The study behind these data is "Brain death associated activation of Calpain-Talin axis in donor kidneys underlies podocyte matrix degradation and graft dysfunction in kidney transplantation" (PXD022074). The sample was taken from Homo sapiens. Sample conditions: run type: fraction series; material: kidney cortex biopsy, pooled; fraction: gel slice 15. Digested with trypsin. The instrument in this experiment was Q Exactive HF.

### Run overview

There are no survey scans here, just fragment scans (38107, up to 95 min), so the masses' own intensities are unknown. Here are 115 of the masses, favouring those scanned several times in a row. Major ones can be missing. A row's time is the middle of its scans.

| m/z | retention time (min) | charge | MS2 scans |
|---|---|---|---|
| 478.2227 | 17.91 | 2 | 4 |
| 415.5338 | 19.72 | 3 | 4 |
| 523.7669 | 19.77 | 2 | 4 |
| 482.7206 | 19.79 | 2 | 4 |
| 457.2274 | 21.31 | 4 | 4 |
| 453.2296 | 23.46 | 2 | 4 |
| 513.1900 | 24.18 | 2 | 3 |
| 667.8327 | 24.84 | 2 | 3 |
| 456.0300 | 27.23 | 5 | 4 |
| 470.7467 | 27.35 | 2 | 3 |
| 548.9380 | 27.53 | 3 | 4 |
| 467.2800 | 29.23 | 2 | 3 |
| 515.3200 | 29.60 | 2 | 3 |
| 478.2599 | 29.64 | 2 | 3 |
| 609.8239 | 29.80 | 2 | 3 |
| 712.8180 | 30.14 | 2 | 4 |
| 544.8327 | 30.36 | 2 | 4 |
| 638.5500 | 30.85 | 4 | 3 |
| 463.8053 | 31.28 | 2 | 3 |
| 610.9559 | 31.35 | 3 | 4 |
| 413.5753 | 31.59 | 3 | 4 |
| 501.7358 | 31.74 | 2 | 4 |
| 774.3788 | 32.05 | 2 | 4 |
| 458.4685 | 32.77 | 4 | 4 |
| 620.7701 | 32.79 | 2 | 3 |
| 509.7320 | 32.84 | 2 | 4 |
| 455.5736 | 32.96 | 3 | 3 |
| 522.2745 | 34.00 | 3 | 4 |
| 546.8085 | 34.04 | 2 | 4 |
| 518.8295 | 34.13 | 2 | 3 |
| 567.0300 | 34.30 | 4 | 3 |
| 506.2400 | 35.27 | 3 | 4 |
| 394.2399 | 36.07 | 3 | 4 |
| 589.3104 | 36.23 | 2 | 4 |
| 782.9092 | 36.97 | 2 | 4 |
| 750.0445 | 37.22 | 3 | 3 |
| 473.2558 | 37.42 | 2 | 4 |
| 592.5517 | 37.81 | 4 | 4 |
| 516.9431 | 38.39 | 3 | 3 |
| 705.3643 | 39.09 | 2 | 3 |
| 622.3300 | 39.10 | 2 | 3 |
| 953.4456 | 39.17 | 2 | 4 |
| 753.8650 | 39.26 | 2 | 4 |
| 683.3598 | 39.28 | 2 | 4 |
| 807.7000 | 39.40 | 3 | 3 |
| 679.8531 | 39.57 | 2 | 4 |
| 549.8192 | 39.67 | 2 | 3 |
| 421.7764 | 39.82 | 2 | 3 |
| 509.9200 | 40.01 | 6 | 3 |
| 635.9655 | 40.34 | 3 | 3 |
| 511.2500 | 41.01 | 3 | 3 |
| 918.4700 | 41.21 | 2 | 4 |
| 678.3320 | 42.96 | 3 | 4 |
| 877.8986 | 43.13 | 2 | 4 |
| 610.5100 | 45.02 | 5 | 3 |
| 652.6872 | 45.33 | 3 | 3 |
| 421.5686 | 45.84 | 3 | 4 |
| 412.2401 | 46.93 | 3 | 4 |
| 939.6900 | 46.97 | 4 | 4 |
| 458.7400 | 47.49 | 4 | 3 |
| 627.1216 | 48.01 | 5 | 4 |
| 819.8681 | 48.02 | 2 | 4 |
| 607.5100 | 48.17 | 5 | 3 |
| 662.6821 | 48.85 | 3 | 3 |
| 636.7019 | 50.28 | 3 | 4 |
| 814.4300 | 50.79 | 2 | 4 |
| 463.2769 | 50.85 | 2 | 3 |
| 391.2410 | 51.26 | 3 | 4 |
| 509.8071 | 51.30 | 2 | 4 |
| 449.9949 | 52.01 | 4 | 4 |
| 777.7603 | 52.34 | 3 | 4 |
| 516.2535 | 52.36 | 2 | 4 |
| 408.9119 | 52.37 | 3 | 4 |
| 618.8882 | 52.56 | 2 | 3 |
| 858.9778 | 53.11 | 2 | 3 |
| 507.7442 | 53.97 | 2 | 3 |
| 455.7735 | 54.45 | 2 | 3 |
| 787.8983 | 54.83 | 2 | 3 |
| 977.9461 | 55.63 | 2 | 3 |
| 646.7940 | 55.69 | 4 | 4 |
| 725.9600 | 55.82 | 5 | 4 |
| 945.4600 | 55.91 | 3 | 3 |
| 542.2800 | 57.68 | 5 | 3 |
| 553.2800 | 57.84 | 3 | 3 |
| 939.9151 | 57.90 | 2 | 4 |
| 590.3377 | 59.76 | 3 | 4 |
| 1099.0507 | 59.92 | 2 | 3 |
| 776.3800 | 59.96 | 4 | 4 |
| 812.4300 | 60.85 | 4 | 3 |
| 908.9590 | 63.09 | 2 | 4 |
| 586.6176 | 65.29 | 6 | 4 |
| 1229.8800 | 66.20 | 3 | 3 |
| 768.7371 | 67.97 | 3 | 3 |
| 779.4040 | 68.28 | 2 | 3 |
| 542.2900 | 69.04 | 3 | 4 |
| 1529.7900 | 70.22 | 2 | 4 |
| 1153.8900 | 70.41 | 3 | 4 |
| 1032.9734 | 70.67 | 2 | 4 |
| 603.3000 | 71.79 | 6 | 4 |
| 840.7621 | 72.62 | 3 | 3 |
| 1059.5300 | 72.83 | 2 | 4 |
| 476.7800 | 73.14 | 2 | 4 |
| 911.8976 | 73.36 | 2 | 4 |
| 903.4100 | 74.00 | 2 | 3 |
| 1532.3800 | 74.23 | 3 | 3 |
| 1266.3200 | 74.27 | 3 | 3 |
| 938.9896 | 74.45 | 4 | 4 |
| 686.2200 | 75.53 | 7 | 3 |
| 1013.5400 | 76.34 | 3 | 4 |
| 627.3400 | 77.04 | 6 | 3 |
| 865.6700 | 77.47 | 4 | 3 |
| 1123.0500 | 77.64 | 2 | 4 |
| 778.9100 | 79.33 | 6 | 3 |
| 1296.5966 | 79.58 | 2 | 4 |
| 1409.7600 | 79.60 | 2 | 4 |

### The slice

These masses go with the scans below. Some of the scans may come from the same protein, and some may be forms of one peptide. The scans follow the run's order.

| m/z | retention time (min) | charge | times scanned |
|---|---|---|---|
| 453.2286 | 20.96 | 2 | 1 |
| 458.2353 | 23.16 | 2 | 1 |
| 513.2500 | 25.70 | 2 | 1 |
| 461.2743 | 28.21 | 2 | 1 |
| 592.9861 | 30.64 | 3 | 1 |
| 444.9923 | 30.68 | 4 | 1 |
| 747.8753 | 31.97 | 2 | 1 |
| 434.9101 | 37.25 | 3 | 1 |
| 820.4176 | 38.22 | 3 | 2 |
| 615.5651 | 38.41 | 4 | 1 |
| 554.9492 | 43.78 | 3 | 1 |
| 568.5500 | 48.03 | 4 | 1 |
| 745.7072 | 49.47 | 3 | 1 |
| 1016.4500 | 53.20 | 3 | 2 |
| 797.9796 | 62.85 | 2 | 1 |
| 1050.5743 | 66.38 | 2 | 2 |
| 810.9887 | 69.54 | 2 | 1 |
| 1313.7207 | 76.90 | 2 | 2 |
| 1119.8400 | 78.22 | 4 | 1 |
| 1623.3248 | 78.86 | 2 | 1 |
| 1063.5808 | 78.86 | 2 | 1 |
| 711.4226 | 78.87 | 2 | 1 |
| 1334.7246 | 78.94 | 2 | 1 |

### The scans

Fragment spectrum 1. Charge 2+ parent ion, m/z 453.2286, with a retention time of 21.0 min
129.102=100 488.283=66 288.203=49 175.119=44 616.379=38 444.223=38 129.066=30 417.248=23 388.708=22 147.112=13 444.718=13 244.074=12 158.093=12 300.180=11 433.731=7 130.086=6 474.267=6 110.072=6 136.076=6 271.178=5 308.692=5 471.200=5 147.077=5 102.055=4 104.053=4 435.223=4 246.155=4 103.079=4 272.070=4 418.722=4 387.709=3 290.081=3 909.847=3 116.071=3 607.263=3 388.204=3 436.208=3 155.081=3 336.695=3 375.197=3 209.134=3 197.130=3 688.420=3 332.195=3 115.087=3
Interpretation: EC(+57.02)KAELR
ID confidence: very strong
Protein: Platelet-activating factor acetylhydrolase IB subunit beta (PAFAH1B1, P43034)
Interpreted peaks: 488.283 (y4); 288.203 (y2); 175.119 (y1); 616.379 (y5); 444.223 (p-H2O^2+); 417.248 (y3); 388.708 (y6^2+); 444.718 (p-NH3^2+); 158.093 (y1-NH3); 300.180 (y5-NH3^2+); 271.178 (y2-NH3); 308.692 (y5^2+); 471.200 (b4-H2O); 102.055 (a1); 272.070 (b2-H2O); 290.081 (b2)

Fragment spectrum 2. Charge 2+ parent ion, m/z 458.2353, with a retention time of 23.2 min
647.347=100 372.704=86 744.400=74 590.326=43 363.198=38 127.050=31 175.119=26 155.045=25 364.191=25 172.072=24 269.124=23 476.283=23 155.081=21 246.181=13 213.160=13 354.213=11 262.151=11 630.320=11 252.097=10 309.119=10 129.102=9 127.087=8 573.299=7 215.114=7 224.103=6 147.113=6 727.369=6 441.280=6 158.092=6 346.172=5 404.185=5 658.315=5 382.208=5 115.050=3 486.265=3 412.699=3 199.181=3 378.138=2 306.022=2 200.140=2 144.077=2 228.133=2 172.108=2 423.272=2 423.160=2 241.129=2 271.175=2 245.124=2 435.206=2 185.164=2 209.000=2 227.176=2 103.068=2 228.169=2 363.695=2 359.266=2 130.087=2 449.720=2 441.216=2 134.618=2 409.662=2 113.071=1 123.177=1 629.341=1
Interpretation: GNPGNITSR
ID confidence: very strong
Protein: 3-ketoacyl-CoA thiolase, peroxisomal (ACAA1, P09110)
Interpreted peaks: 647.347 (y6); 372.704 (y7^2+); 744.400 (y7); 590.326 (y5); 363.198 (y3); 175.119 (y1); 155.045 (b2-NH3); 364.191 (y7-NH3^2+); 172.072 (b2); 269.124 (b3); 476.283 (y4); 155.081 (int. PG); 262.151 (y2); 630.320 (y6-NH3); 252.097 (b3-NH3); 309.119 (b4-NH3); 127.087 (int. PG-CO); 573.299 (y5-NH3); 727.369 (y7-NH3); 158.092 (y1-NH3); 346.172 (y3-NH3); 382.208 (int. PGNI); 200.140 (int. NI-CO); 144.077 (a2); 228.133 (int. NI); 423.160 (b5-NH3); 241.129 (a3); 245.124 (y2-NH3); 363.695 (y7-H2O^2+); 449.720 (p-NH3^2+); 629.341 (y6-H2O)

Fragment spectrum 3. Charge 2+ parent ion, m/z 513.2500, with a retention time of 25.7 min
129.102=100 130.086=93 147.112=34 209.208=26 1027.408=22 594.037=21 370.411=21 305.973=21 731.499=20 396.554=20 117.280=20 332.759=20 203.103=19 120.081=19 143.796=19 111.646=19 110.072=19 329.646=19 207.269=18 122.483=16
Interpretation: no confident match

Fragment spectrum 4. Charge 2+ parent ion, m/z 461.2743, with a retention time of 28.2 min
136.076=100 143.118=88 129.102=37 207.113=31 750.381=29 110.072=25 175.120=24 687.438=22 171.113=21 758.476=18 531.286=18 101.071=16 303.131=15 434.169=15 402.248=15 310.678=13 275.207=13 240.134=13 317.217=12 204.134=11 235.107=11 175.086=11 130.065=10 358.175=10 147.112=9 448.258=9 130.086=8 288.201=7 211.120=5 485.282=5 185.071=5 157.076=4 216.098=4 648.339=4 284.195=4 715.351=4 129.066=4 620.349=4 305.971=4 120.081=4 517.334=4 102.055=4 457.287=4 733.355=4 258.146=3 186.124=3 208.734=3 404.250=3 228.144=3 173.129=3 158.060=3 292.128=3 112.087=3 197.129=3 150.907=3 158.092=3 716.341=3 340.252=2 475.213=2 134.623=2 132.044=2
Interpretation: YAGLLEKK
ID confidence: very strong
Protein: Platelet-activating factor acetylhydrolase IB subunit beta (PAFAH1B1, P43034)
Interpreted peaks: 136.076 (imm(Y)); 129.102 (y1-H2O); 207.113 (a2); 687.438 (y6); 758.476 (y7); 275.207 (y2); 235.107 (b2); 147.112 (y1); 130.086 (y1-NH3); 284.195 (int. GLL); 517.334 (y4); 102.055 (imm(E)); 404.250 (y3); 292.128 (b3)

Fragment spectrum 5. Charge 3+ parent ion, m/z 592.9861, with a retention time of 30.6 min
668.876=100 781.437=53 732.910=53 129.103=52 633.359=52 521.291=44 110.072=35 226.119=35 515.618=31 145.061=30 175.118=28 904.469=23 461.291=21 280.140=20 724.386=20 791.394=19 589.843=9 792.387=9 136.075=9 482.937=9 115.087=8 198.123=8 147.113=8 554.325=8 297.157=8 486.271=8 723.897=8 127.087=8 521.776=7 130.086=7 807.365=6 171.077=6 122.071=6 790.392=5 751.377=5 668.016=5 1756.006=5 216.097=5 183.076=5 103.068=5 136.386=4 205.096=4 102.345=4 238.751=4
Interpretation: SGAPQASAADVVVVHGRR
ID confidence: very strong
Protein: 3-ketoacyl-CoA thiolase, peroxisomal (ACAA1, P09110)
Interpreted peaks: 668.876 (y13^2+); 781.437 (y15^2+); 732.910 (y14^2+); 633.359 (y12^2+); 521.291 (y15^3+); 110.072 (imm(H)); 226.119 (int. PQ); 145.061 (b2); 175.118 (y1); 461.291 (y8^2+); 724.386 (y14-NH3^2+); 589.843 (y11^2+); 198.123 (int. PQ-CO); 554.325 (y10^2+); 297.157 (int. APQ); 723.897 (y14-H2O^2+); 216.097 (b3)

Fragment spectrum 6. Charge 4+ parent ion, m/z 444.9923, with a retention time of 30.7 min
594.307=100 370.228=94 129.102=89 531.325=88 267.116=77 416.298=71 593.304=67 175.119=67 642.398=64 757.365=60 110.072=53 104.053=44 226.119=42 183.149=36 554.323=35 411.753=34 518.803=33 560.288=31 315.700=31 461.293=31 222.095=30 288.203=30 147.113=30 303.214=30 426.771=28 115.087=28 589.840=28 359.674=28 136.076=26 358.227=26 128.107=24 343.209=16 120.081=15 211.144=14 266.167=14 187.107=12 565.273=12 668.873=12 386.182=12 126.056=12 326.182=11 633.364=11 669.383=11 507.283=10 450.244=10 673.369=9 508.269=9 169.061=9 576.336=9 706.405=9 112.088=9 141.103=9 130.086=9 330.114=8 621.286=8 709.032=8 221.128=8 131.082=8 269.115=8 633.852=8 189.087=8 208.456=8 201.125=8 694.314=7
The same neutral mass as scan 5, at another charge and at about the same time. Shared peaks include scan 5's y1, y8^2+, y10^2+, y11^2+, y12^2+ and y13^2+.
Interpretation: SGAPQASAADVVVVHGRR
ID confidence: very strong
Protein: 3-ketoacyl-CoA thiolase, peroxisomal (ACAA1, P09110)
Interpreted peaks: 370.228 (y3-H2O); 175.119 (y1); 110.072 (imm(H)); 554.323 (y10^2+); 411.753 (y7^2+); 518.803 (y9^2+); 461.293 (y8^2+); 589.840 (y11^2+); 668.873 (y13^2+); 633.364 (y12^2+); 508.269 (y4-NH3); 706.405 (y6-NH3); 112.088 (imm(R-NH3)); 130.086 (y3^3+)

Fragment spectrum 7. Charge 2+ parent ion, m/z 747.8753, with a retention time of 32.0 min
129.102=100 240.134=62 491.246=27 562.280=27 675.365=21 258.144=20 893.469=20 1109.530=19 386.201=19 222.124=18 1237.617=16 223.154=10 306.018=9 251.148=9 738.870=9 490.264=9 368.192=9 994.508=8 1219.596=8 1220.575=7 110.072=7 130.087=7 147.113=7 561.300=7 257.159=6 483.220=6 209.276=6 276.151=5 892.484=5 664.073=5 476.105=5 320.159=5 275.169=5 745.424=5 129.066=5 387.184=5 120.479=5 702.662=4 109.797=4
Interpretation: EKQDTFALASQ(+0.98)QK
ID confidence: strong
Other candidates: EKQDTFALASQQ(+0.98)K (very weak)
Positional isomers that this scan does not fully resolve.
Protein: 3-ketoacyl-CoA thiolase, peroxisomal (ACAA1, P09110)
Interpreted peaks for the first candidate: 129.102 (y1-H2O); 240.134 (b2-H2O); 491.246 (y4); 562.280 (y5); 675.365 (y6); 258.144 (b2); 893.469 (y8); 1109.530 (y10); 386.201 (b3); 1237.617 (y11); 738.870 (p-H2O^2+); 368.192 (b3-H2O); 994.508 (y9); 1219.596 (y11-H2O); 1220.575 (b11); 130.087 (y1-NH3); 147.113 (y1); 257.159 (y2-H2O); 483.220 (b4-H2O); 320.159 (int. TFA); 275.169 (y2); 387.184 (y3-NH3)

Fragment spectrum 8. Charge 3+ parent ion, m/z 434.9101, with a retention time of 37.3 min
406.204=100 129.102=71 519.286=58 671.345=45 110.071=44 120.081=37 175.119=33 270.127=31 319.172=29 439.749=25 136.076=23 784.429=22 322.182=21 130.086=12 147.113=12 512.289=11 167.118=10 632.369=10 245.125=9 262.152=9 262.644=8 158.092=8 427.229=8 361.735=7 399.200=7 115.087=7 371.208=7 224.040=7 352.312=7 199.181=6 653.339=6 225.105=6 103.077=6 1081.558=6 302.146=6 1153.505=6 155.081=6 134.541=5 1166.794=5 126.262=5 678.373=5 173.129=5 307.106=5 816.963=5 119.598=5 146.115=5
Interpretation: SGKPGPFLLSGSR
ID confidence: very strong
Protein: Platelet-activating factor acetylhydrolase IB subunit beta (PAFAH1B1, P43034)
Interpreted peaks: 406.204 (y4); 519.286 (y5); 671.345 (b7); 120.081 (imm(F)); 175.119 (y1); 319.172 (y3); 784.429 (b8); 512.289 (b11-H2O^2+); 632.369 (y6); 245.125 (y2-NH3); 262.152 (y2); 262.644 (b6^2+); 158.092 (y1-NH3); 427.229 (b5); 399.200 (int. PGPF); 653.339 (b7-H2O); 302.146 (y3-NH3); 155.081 (int. PG)

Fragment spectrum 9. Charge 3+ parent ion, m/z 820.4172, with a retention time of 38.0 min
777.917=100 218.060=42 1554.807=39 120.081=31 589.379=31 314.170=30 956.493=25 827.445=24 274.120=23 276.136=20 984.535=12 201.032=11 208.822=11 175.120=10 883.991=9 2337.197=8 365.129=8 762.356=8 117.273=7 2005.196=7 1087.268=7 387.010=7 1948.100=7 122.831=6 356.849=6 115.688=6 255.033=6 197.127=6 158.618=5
Interpretation: GC(+57.02)FQAEIVPVTTTVHDDKGTKR
ID confidence: strong
Protein: 3-ketoacyl-CoA thiolase, peroxisomal (ACAA1, P09110)
Interpreted peaks: 777.917 (y14^2+); 218.060 (b2); 1554.807 (y14); 120.081 (imm(F)); 589.379 (y5); 314.170 (int. AEI); 956.493 (y8); 827.445 (y15^2+); 276.136 (int. FQ); 175.120 (y1); 883.991 (y16^2+); 365.129 (b3); 197.127 (int. VP)

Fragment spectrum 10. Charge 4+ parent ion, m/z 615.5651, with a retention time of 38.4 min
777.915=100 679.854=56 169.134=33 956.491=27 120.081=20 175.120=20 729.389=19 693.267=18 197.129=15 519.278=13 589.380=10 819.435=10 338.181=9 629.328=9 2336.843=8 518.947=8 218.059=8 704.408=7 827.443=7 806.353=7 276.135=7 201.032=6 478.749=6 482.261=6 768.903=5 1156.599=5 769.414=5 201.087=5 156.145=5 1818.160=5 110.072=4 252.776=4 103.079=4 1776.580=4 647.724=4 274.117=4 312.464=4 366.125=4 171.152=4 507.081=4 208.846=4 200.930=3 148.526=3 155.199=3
Same neutral mass as scan 9, at another charge and at about the same time. The peaks in common include that scan's b2, y1, y5, y8, y14^2+ and y15^2+.
Interpretation: GC(+57.02)FQAEIVPVTTTVHDDKGTKR
ID confidence: very strong
Protein: 3-ketoacyl-CoA thiolase, peroxisomal (ACAA1, P09110)
Interpreted peaks: 777.915 (y14^2+); 679.854 (y12^2+); 956.491 (y8); 120.081 (imm(F)); 175.120 (y1); 729.389 (y13^2+); 693.267 (b6); 197.129 (y5^3+); 519.278 (y9-H2O^2+); 589.380 (y5); 819.435 (y7); 338.181 (int. TVH); 629.328 (y11^2+); 518.947 (y14^3+); 218.059 (b2); 704.408 (y6); 827.443 (y15^2+); 806.353 (b7); 276.135 (int. FQ); 478.749 (y8^2+); 768.903 (y14-H2O^2+); 1156.599 (y10); 769.414 (y14-NH3^2+); 201.087 (int. AE); 110.072 (imm(H))

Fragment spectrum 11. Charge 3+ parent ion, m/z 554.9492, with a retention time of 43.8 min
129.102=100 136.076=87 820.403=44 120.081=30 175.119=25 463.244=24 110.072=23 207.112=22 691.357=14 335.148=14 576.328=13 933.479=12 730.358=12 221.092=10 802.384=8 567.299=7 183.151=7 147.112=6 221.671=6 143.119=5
Interpretation: KFAYGYIEDLKC(+57.02)R
ID confidence: very strong
Protein: Leukocyte elastase inhibitor (SERPINB1, P30740)
Interpreted peaks: 136.076 (imm(Y)); 820.403 (y6); 120.081 (imm(F)); 175.119 (y1); 463.244 (y3); 691.357 (y5); 335.148 (y2); 576.328 (y4); 933.479 (y7); 730.358 (b6); 221.092 (int. YG); 802.384 (y6-H2O); 567.299 (b5)

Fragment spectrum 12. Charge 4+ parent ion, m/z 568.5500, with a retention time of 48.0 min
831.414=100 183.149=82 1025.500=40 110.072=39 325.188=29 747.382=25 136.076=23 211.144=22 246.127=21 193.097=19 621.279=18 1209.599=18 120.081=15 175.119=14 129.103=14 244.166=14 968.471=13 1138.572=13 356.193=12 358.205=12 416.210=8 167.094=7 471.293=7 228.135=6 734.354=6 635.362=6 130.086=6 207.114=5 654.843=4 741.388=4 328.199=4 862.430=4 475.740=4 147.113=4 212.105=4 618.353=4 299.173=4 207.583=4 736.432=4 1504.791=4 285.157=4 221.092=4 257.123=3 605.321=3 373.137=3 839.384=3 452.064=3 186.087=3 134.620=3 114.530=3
Interpretation: PEKVNPLGGAVALGHPLGC(+57.02)TGAR
ID confidence: strong
Protein: 3-ketoacyl-CoA thiolase, peroxisomal (ACAA1, P09110)
Interpreted peaks: 831.414 (y8); 183.149 (int. PL-CO); 1025.500 (y10); 110.072 (imm(H)); 325.188 (int. NPL); 747.382 (y16^2+); 211.144 (int. PL); 621.279 (y6); 1209.599 (y12); 175.119 (y1); 968.471 (y9); 1138.572 (y11); 416.210 (y8^2+); 228.135 (int. LGG); 734.354 (y7); 654.843 (y13^2+); 475.740 (y9-H2O^2+); 299.173 (int. LGGA); 285.157 (int. GGAV); 605.321 (y12^2+); 186.087 (int. GGA)

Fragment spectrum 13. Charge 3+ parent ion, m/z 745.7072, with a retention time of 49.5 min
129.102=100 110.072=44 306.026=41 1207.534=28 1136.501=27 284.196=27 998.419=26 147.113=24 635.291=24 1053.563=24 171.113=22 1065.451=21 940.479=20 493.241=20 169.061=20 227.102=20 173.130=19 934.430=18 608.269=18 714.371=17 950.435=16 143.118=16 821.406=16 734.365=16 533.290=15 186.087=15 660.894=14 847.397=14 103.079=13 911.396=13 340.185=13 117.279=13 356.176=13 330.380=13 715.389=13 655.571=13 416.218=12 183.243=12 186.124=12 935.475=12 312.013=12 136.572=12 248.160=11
Interpretation: GQTEGKIPELLASGM(+15.99)VDNMTK
ID confidence: very strong
Protein: Leukocyte elastase inhibitor (SERPINB1, P30740)
Interpreted peaks: 129.102 (y1-H2O); 998.419 (y9); 147.113 (y1); 1053.563 (b10); 940.479 (b9); 493.241 (y4); 169.061 (b2-NH3); 934.430 (y9-CH4SO); 608.269 (y5); 714.371 (b7); 186.087 (b2); 847.397 (y8-CH4SO); 911.396 (y8); 340.185 (int. IPE); 248.160 (y2)
Apparently also in the isolation window: GILAADESVGTMGNR/2 at m/z 745.87, with 171.113 (b2); 284.196 (b3); 635.291 (y6); 950.435 (y9); 1136.501 (y11); 1207.534 (y12)

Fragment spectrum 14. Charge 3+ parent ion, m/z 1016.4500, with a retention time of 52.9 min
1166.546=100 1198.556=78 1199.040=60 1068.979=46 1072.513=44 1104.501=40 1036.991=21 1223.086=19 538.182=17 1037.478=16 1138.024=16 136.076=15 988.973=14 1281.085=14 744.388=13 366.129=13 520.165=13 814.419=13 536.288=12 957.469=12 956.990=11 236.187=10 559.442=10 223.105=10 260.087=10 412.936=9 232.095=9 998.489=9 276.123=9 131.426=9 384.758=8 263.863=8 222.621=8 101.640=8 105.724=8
Interpretation: N(+0.98)GSYDIGMAC(+57.02)GVESM(+15.99)SLADRGNPGNITSR as its M+1 isotope
ID confidence: strong
Protein: 3-ketoacyl-CoA thiolase, peroxisomal (ACAA1, P09110)
Interpreted peaks: 1166.546 (y23-CH4SO^2+); 1198.556 (y23^2+); 1068.979 (y20^2+); 1072.513 (y21-CH4SO^2+); 1104.501 (y21^2+); 1036.991 (y20-CH4SO^2+); 538.182 (b5); 136.076 (imm(Y)); 988.973 (y19^2+); 744.388 (y7); 366.129 (int. SYD); 520.165 (b5-H2O); 536.288 (y10^2+); 260.087 (b3); 232.095 (a3)

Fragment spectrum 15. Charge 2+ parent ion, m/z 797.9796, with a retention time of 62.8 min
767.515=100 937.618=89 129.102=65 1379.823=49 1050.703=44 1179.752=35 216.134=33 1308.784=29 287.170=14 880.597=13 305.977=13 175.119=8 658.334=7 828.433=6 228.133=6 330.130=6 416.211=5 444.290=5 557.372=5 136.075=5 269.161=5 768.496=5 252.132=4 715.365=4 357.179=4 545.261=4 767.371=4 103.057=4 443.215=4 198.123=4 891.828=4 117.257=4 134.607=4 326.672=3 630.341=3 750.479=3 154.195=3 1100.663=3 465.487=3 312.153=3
Interpretation: SKAEELGLPILGVLR
ID confidence: very strong
Protein: 3-ketoacyl-CoA thiolase, peroxisomal (ACAA1, P09110)
Interpreted peaks: 767.515 (y7); 937.618 (y9); 1379.823 (y13); 1050.703 (y10); 1179.752 (y11); 216.134 (b2); 1308.784 (y12); 287.170 (b3); 880.597 (y8); 175.119 (y1); 658.334 (b6); 828.433 (b8); 330.130 (int. AEE); 416.211 (b4); 444.290 (y4); 557.372 (y5); 269.161 (b3-H2O); 715.365 (b7); 545.261 (b5); 443.215 (int. AEEL); 198.123 (b2-H2O); 630.341 (a6); 750.479 (y7-NH3)

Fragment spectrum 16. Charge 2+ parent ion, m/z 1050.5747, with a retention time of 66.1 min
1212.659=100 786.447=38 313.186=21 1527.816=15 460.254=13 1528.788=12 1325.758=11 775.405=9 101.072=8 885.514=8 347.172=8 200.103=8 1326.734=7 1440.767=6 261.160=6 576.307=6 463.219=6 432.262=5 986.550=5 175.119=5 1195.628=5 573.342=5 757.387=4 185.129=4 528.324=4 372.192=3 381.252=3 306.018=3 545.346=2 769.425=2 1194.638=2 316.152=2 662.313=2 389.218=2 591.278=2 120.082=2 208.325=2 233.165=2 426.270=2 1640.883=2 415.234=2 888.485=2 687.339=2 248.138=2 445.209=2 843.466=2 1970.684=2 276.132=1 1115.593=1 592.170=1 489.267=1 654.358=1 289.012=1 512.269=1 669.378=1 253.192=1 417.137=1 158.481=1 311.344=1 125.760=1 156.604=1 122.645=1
Interpretation: IAQFLSDIPETVPLSTVNR
ID confidence: very strong
Protein: 3-ketoacyl-CoA thiolase, peroxisomal (ACAA1, P09110)
Interpreted peaks: 1212.659 (y11); 786.447 (y7); 313.186 (b3); 1527.816 (y14); 460.254 (b4); 1325.758 (y12); 775.405 (b7); 101.072 (imm(Q)); 885.514 (y8); 347.172 (int. AQF); 200.103 (int. AQ); 1440.767 (y13); 261.160 (int. FL); 576.307 (y5); 463.219 (int. FLSD); 432.262 (a4); 986.550 (y9); 175.119 (y1); 1195.628 (y11-NH3); 573.342 (b5); 757.387 (b7-H2O); 185.129 (b2); 545.346 (a5); 769.425 (y7-NH3); 1194.638 (y11-H2O); 316.152 (int. LSD); 389.218 (int. QFL); 120.082 (imm(F)); 233.165 (int. FL-CO); 1640.883 (y15); 888.485 (b8); 248.138 (int. QF-CO); 276.132 (int. QF); 1115.593 (y10); 654.358 (y12-H2O^2+)

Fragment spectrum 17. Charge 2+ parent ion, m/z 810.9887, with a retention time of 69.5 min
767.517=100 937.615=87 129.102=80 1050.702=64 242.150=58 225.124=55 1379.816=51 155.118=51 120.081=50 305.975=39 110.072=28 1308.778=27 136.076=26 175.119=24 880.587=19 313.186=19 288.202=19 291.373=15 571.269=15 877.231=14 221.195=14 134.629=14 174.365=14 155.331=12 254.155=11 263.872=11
Relative to scan 15, this peptide measures about 26.02 Da heavier. Shared peaks include that scan's y1, y7, y8, y9, y10, y12 and y13. Moved by the same mass: scan 15's b2 to 242.150, b3 to 313.186, b5 to 571.269.
Interpretation: (+26.02)-SKAEELGLPILGVLR
ID confidence: moderate
Protein: 3-ketoacyl-CoA thiolase, peroxisomal (ACAA1, P09110), if the peptide is right
Interpreted peaks: 767.517 (y7); 937.615 (y9); 1050.702 (y10); 242.150 (b2); 225.124 (b2-NH3); 1379.816 (y13); 1308.778 (y12); 175.119 (y1); 880.587 (y8); 313.186 (b3); 288.202 (y2); 571.269 (b5)

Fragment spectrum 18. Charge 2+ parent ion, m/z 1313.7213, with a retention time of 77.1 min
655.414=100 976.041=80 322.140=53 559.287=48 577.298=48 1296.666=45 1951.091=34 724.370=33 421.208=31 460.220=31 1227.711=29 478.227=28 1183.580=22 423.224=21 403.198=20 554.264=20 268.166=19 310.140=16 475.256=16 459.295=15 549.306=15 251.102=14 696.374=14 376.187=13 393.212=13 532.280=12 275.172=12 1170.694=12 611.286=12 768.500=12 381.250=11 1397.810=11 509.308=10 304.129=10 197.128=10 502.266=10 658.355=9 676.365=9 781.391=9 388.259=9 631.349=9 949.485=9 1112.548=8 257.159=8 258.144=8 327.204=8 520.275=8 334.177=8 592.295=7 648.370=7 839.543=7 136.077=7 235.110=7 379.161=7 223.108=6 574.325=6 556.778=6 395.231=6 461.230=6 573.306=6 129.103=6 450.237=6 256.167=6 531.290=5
Interpretation: SYAVVGVPPDIMGIGPAYAIPVALQK
ID confidence: very strong
Protein: 3-ketoacyl-CoA thiolase, peroxisomal (ACAA1, P09110)
Interpreted peaks: 655.414 (y6); 976.041 (y19^2+); 322.140 (b3); 559.287 (b6-H2O); 577.298 (b6); 1951.091 (y19); 421.208 (b4); 1227.711 (y12); 423.224 (int. PPDI); 403.198 (b4-H2O); 554.264 (int. PPDIM); 268.166 (int. IGP); 310.140 (int. PPD); 459.295 (y4); 549.306 (a6); 251.102 (b2); 393.212 (a4); 275.172 (y2); 1170.694 (y11); 611.286 (int. PPDIMG); 768.500 (y7); 381.250 (int. AIPV); 1397.810 (y14); 509.308 (int. PVALQ); 304.129 (b3-H2O); 197.128 (int. VP); 502.266 (b5-H2O); 658.355 (b7-H2O); 676.365 (b7); 388.259 (y3); 257.159 (y2-H2O); 258.144 (y2-NH3); 327.204 (int. AVVG); 520.275 (b5); 334.177 (int. YAV); 648.370 (a7); 839.543 (y8); 136.077 (imm(Y)); 235.110 (int. YA); 223.108 (a2); 129.103 (y1-H2O); 256.167 (int. VVG)

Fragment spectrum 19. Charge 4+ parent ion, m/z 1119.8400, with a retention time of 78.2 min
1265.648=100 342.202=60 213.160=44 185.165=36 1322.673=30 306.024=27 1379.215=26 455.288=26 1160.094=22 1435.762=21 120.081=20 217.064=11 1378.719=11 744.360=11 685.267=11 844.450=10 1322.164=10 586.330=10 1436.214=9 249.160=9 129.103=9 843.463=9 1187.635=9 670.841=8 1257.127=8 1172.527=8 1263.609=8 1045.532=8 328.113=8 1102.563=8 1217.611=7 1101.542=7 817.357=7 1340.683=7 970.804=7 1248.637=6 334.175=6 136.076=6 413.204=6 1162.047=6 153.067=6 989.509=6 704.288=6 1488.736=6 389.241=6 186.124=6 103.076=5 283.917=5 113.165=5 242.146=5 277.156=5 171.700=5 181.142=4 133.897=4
Interpretation: VLELPYQGEELSM(+15.99)VILLPDDIEDESTGLKKIEEQ(+0.98)LTLEK as its M+2 isotope
ID confidence: weak
Other candidates: VLELPYQGEELSM(+15.99)VILLPDDIEDESTGLKKIEEQLTLEK as its M+3 isotope (very weak)
A deamidated peptide is hard to tell from a heavier isotope of the unmodified one.
Protein: Leukocyte elastase inhibitor (SERPINB1, P30740)
Interpreted peaks for the first candidate: 342.202 (b3); 213.160 (b2); 185.165 (a2); 1322.673 (y23^2+); 1379.215 (y24^2+); 455.288 (b4); 1160.094 (y20^2+); 1435.762 (y25^2+); 685.267 (int. PDDIED); 129.103 (y1-H2O); 843.463 (b7); 1257.127 (y22-H2O^2+); 328.113 (int. PDD); 1217.611 (y21^2+); 1340.683 (y35^3+); 136.076 (imm(Y)); 704.288 (int. PYQGEE); 389.241 (y3)

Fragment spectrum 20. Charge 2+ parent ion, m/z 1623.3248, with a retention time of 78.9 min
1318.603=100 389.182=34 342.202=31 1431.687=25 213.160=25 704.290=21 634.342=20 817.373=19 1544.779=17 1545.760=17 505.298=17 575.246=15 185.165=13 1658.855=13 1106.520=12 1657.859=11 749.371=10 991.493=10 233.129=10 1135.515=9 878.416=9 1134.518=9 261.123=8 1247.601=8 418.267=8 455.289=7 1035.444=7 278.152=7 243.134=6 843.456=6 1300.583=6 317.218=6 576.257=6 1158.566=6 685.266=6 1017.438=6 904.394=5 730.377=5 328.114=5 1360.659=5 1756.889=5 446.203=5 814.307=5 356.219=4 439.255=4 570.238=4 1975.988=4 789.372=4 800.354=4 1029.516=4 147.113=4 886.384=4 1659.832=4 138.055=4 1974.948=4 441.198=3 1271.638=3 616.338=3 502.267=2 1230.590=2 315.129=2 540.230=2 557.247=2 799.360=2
Interpretation: VLELPYQGEELSMVILLPDDIEDESTGLK
ID confidence: very strong
Protein: Leukocyte elastase inhibitor (SERPINB1, P30740)
Interpreted peaks: 1318.603 (y12); 389.182 (int. PYQ); 342.202 (b3); 1431.687 (y13); 213.160 (b2); 704.290 (int. PYQGEE); 634.342 (y6); 1544.779 (y14); 505.298 (y5); 575.246 (int. PYQGE); 185.165 (a2); 1658.855 (y15 isotope); 1106.520 (y10); 1657.859 (y15); 749.371 (y7); 991.493 (y9); 233.129 (int. PY-CO); 878.416 (y8); 261.123 (int. PY); 418.267 (y4); 455.289 (b4); 243.134 (int. LE); 843.456 (b7); 1300.583 (y12-H2O); 317.218 (y3); 1158.566 (b10); 685.266 (int. PDDIED); 328.114 (int. PDD); 446.203 (int. PYQG); 356.219 (int. LEL); 439.255 (int. LLPD); 570.238 (int. PDDIE); 1029.516 (b9); 147.113 (y1); 441.198 (int. LPDD); 1271.638 (b11); 616.338 (y6-H2O); 502.267 (int. LPYQ); 315.129 (int. QGE)

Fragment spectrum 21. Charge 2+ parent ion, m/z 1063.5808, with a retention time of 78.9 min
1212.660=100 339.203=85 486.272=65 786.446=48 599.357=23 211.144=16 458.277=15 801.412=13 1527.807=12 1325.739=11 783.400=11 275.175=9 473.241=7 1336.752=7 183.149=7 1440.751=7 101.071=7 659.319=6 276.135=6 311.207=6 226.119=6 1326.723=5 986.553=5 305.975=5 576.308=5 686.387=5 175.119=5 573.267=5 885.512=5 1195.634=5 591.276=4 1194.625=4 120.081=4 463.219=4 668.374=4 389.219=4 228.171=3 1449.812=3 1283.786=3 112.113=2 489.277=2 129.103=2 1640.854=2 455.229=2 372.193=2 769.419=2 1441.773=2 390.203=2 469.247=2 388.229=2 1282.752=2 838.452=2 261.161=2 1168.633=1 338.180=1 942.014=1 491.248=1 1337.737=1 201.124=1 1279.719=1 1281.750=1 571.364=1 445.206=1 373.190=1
Relative to scan 16, this peptide measures about 26.01 Da heavier. Recurring here: scan 16's y5, y7, y8, y9, y11, y12, y13 and y14. Shifted by that mass: that scan's b2 to 211.144, b3 to 339.203, b4 to 486.272, b5 to 599.357, b7 to 801.412.
Interpretation: (+26.02)-IAQFLSDIPETVPLSTVNR
ID confidence: strong
Protein: 3-ketoacyl-CoA thiolase, peroxisomal (ACAA1, P09110)
Interpreted peaks: 1212.660 (y11); 339.203 (b3); 486.272 (b4); 786.446 (y7); 599.357 (b5); 211.144 (b2); 458.277 (a4); 801.412 (b7); 1527.807 (y14); 1325.739 (y12); 783.400 (b7-H2O); 183.149 (a2); 1440.751 (y13); 101.071 (imm(Q)); 276.135 (int. QF); 311.207 (a3); 986.553 (y9); 576.308 (y5); 686.387 (b6); 175.119 (y1); 885.512 (y8); 1195.634 (y11-NH3); 120.081 (imm(F)); 463.219 (int. FLSD); 668.374 (b6-H2O); 389.219 (int. QFL); 112.113 (a1); 489.277 (y4); 769.419 (y7-NH3); 469.247 (b4-NH3); 388.229 (y3); 261.161 (int. FL); 201.124 (int. LS)

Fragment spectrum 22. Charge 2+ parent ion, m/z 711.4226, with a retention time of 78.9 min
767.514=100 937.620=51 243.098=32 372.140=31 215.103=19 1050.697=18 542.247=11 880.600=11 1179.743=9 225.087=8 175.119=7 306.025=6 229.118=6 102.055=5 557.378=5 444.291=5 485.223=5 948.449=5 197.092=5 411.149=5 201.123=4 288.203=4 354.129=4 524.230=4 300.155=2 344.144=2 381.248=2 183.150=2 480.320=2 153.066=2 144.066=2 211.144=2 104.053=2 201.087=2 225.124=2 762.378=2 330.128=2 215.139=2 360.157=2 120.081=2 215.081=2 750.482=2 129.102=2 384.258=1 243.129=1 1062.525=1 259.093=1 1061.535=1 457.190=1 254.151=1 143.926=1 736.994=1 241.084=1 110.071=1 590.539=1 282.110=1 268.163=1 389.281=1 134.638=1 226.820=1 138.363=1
Relative to scan 15, the neutral mass is about 173.11 Da lighter. The peaks in common include scan 15's y1, y4, y5, y7, y8, y9, y10 and y11. Moved by the same mass: scan 15's b4 to 243.098 (b2 here), b5 to 372.140 (b3 here), b6 to 485.223 (b4 here), b7 to 542.247 (b5 here).
Interpretation: (+42.01)-AEELGLPILGVLR
ID confidence: moderate
Protein: 3-ketoacyl-CoA thiolase, peroxisomal (ACAA1, P09110), if the peptide is right
Interpreted peaks: 767.514 (y7); 937.620 (y9); 243.098 (b2); 372.140 (b3); 215.103 (a2); 1050.697 (y10); 542.247 (b5); 880.600 (y8); 1179.743 (y11); 225.087 (b2-H2O); 175.119 (y1); 102.055 (imm(E)); 557.378 (y5); 444.291 (y4); 485.223 (b4); 288.203 (y2); 354.129 (b3-H2O); 524.230 (b5-H2O); 300.155 (int. ELG); 344.144 (a3); 381.248 (int. LGLP); 183.150 (int. LP-CO); 480.320 (int. PILGV); 211.144 (int. LP); 750.482 (y7-NH3); 384.258 (y7^2+); 259.093 (int. EE); 241.084 (int. EE-H2O)

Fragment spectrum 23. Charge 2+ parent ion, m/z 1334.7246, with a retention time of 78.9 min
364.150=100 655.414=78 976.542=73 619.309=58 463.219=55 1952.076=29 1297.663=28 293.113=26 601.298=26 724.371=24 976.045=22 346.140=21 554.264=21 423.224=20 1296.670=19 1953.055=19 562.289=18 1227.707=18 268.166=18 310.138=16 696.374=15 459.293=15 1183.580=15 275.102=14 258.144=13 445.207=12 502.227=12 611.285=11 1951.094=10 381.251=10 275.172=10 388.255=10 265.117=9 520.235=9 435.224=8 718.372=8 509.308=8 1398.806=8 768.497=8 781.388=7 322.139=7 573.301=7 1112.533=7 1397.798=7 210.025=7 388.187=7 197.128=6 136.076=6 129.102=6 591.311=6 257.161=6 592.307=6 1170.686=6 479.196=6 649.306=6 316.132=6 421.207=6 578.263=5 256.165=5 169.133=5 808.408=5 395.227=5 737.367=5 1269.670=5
Relative to scan 18, this peptide measures about 42.01 Da heavier. Recurring here: scan 18's y4, y6, y7, y11, y12, y14, y19 and y19^2+. Moved by the same mass: that scan's b2 to 293.113, b3 to 364.150, b4 to 463.219, b5 to 562.289, b6 to 619.309.
Interpretation: (+42.01)-SYAVVGVPPDIMGIGPAYAIPVALQK
ID confidence: strong
Protein: 3-ketoacyl-CoA thiolase, peroxisomal (ACAA1, P09110)
Interpreted peaks: 364.150 (b3); 655.414 (y6); 619.309 (b6); 463.219 (b4); 293.113 (b2); 601.298 (b6-H2O); 976.045 (y19^2+); 346.140 (b3-H2O); 554.264 (int. PPDIM); 423.224 (int. PPDI); 562.289 (b5); 1227.707 (y12); 268.166 (int. IGP); 310.138 (int. PPD); 459.293 (y4); 275.102 (b2-H2O); 258.144 (y2-NH3); 445.207 (b4-H2O); 611.285 (int. PPDIMG); 1951.094 (y19); 381.251 (int. AIPV); 275.172 (y2); 388.255 (y3); 265.117 (a2); 435.224 (a4); 718.372 (b7); 509.308 (int. PVALQ); 1398.806 (y14 isotope); 768.497 (y7); 1397.798 (y14); 197.128 (int. VP); 136.076 (imm(Y)); 129.102 (y1-H2O); 591.311 (a6); 257.161 (y2-H2O); 1170.686 (y11); 256.165 (int. VVG); 169.133 (int. VP-CO)

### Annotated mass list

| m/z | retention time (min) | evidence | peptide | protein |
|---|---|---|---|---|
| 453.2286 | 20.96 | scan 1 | EC(+57.02)KAELR | PAFAH1B1 |
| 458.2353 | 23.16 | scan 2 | GNPGNITSR | ACAA1 |
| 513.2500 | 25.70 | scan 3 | unknown | - |
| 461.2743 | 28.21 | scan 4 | YAGLLEKK | PAFAH1B1 |
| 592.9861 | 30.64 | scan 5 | SGAPQASAADVVVVHGRR | ACAA1 |
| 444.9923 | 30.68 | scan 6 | SGAPQASAADVVVVHGRR | ACAA1 |
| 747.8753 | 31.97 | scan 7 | EKQDTFALASQ(+0.98)QK (site uncertain) | ACAA1 |
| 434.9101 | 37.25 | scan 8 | SGKPGPFLLSGSR | PAFAH1B1 |
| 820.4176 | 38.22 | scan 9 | GC(+57.02)FQAEIVPVTTTVHDDKGTKR | ACAA1 |
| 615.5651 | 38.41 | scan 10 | GC(+57.02)FQAEIVPVTTTVHDDKGTKR | ACAA1 |
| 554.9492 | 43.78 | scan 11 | KFAYGYIEDLKC(+57.02)R | SERPINB1 |
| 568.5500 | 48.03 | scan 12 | PEKVNPLGGAVALGHPLGC(+57.02)TGAR | ACAA1 |
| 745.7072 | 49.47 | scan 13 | GQTEGKIPELLASGM(+15.99)VDNMTK | SERPINB1 |
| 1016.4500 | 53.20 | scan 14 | N(+0.98)GSYDIGMAC(+57.02)GVESM(+15.99)SLADRGNPGNITSR as its M+1 isotope | ACAA1 |
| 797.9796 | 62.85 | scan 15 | SKAEELGLPILGVLR | ACAA1 |
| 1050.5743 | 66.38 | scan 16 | IAQFLSDIPETVPLSTVNR | ACAA1 |
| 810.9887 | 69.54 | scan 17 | (+26.02)-SKAEELGLPILGVLR (uncertain) | ACAA1, if the peptide is right |
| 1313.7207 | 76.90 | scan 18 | SYAVVGVPPDIMGIGPAYAIPVALQK | ACAA1 |
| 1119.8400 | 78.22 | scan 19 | VLELPYQGEELSM(+15.99)VILLPDDIEDESTGLKKIEEQ(+0.98)LTLEK as its M+2 isotope (uncertain) | SERPINB1 |
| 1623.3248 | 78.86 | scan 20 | VLELPYQGEELSMVILLPDDIEDESTGLK | SERPINB1 |
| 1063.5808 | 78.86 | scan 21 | (+26.02)-IAQFLSDIPETVPLSTVNR | ACAA1 |
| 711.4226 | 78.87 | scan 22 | (+42.01)-AEELGLPILGVLR (uncertain) | ACAA1, if the peptide is right |
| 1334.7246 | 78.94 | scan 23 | (+42.01)-SYAVVGVPPDIMGIGPAYAIPVALQK | ACAA1 |

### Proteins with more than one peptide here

- Scans 1, 4 and 8: 3 peptides of Platelet-activating factor acetylhydrolase IB subunit beta (PAFAH1B1, P43034). These scans cover residues 47-54, 267-273 and 304-316 of its 410 residues.
- Scans 2, 5, 6, 7, 9, 10, 12, 14, 15, 16, 18, 21 and 23: 9 peptides of 3-ketoacyl-CoA thiolase, peroxisomal (ACAA1, P09110). These scans cover residues 28-45, 103-121, 139-167, 197-209, 217-238, 291-331 and 363-385 of its 424 residues. Scans 17 and 22 may belong here too.
- Scans 11, 13, 19 and 20: 4 peptides of Leukocyte elastase inhibitor (SERPINB1, P30740). These scans cover residues 138-158 and 203-254 of its 379 residues.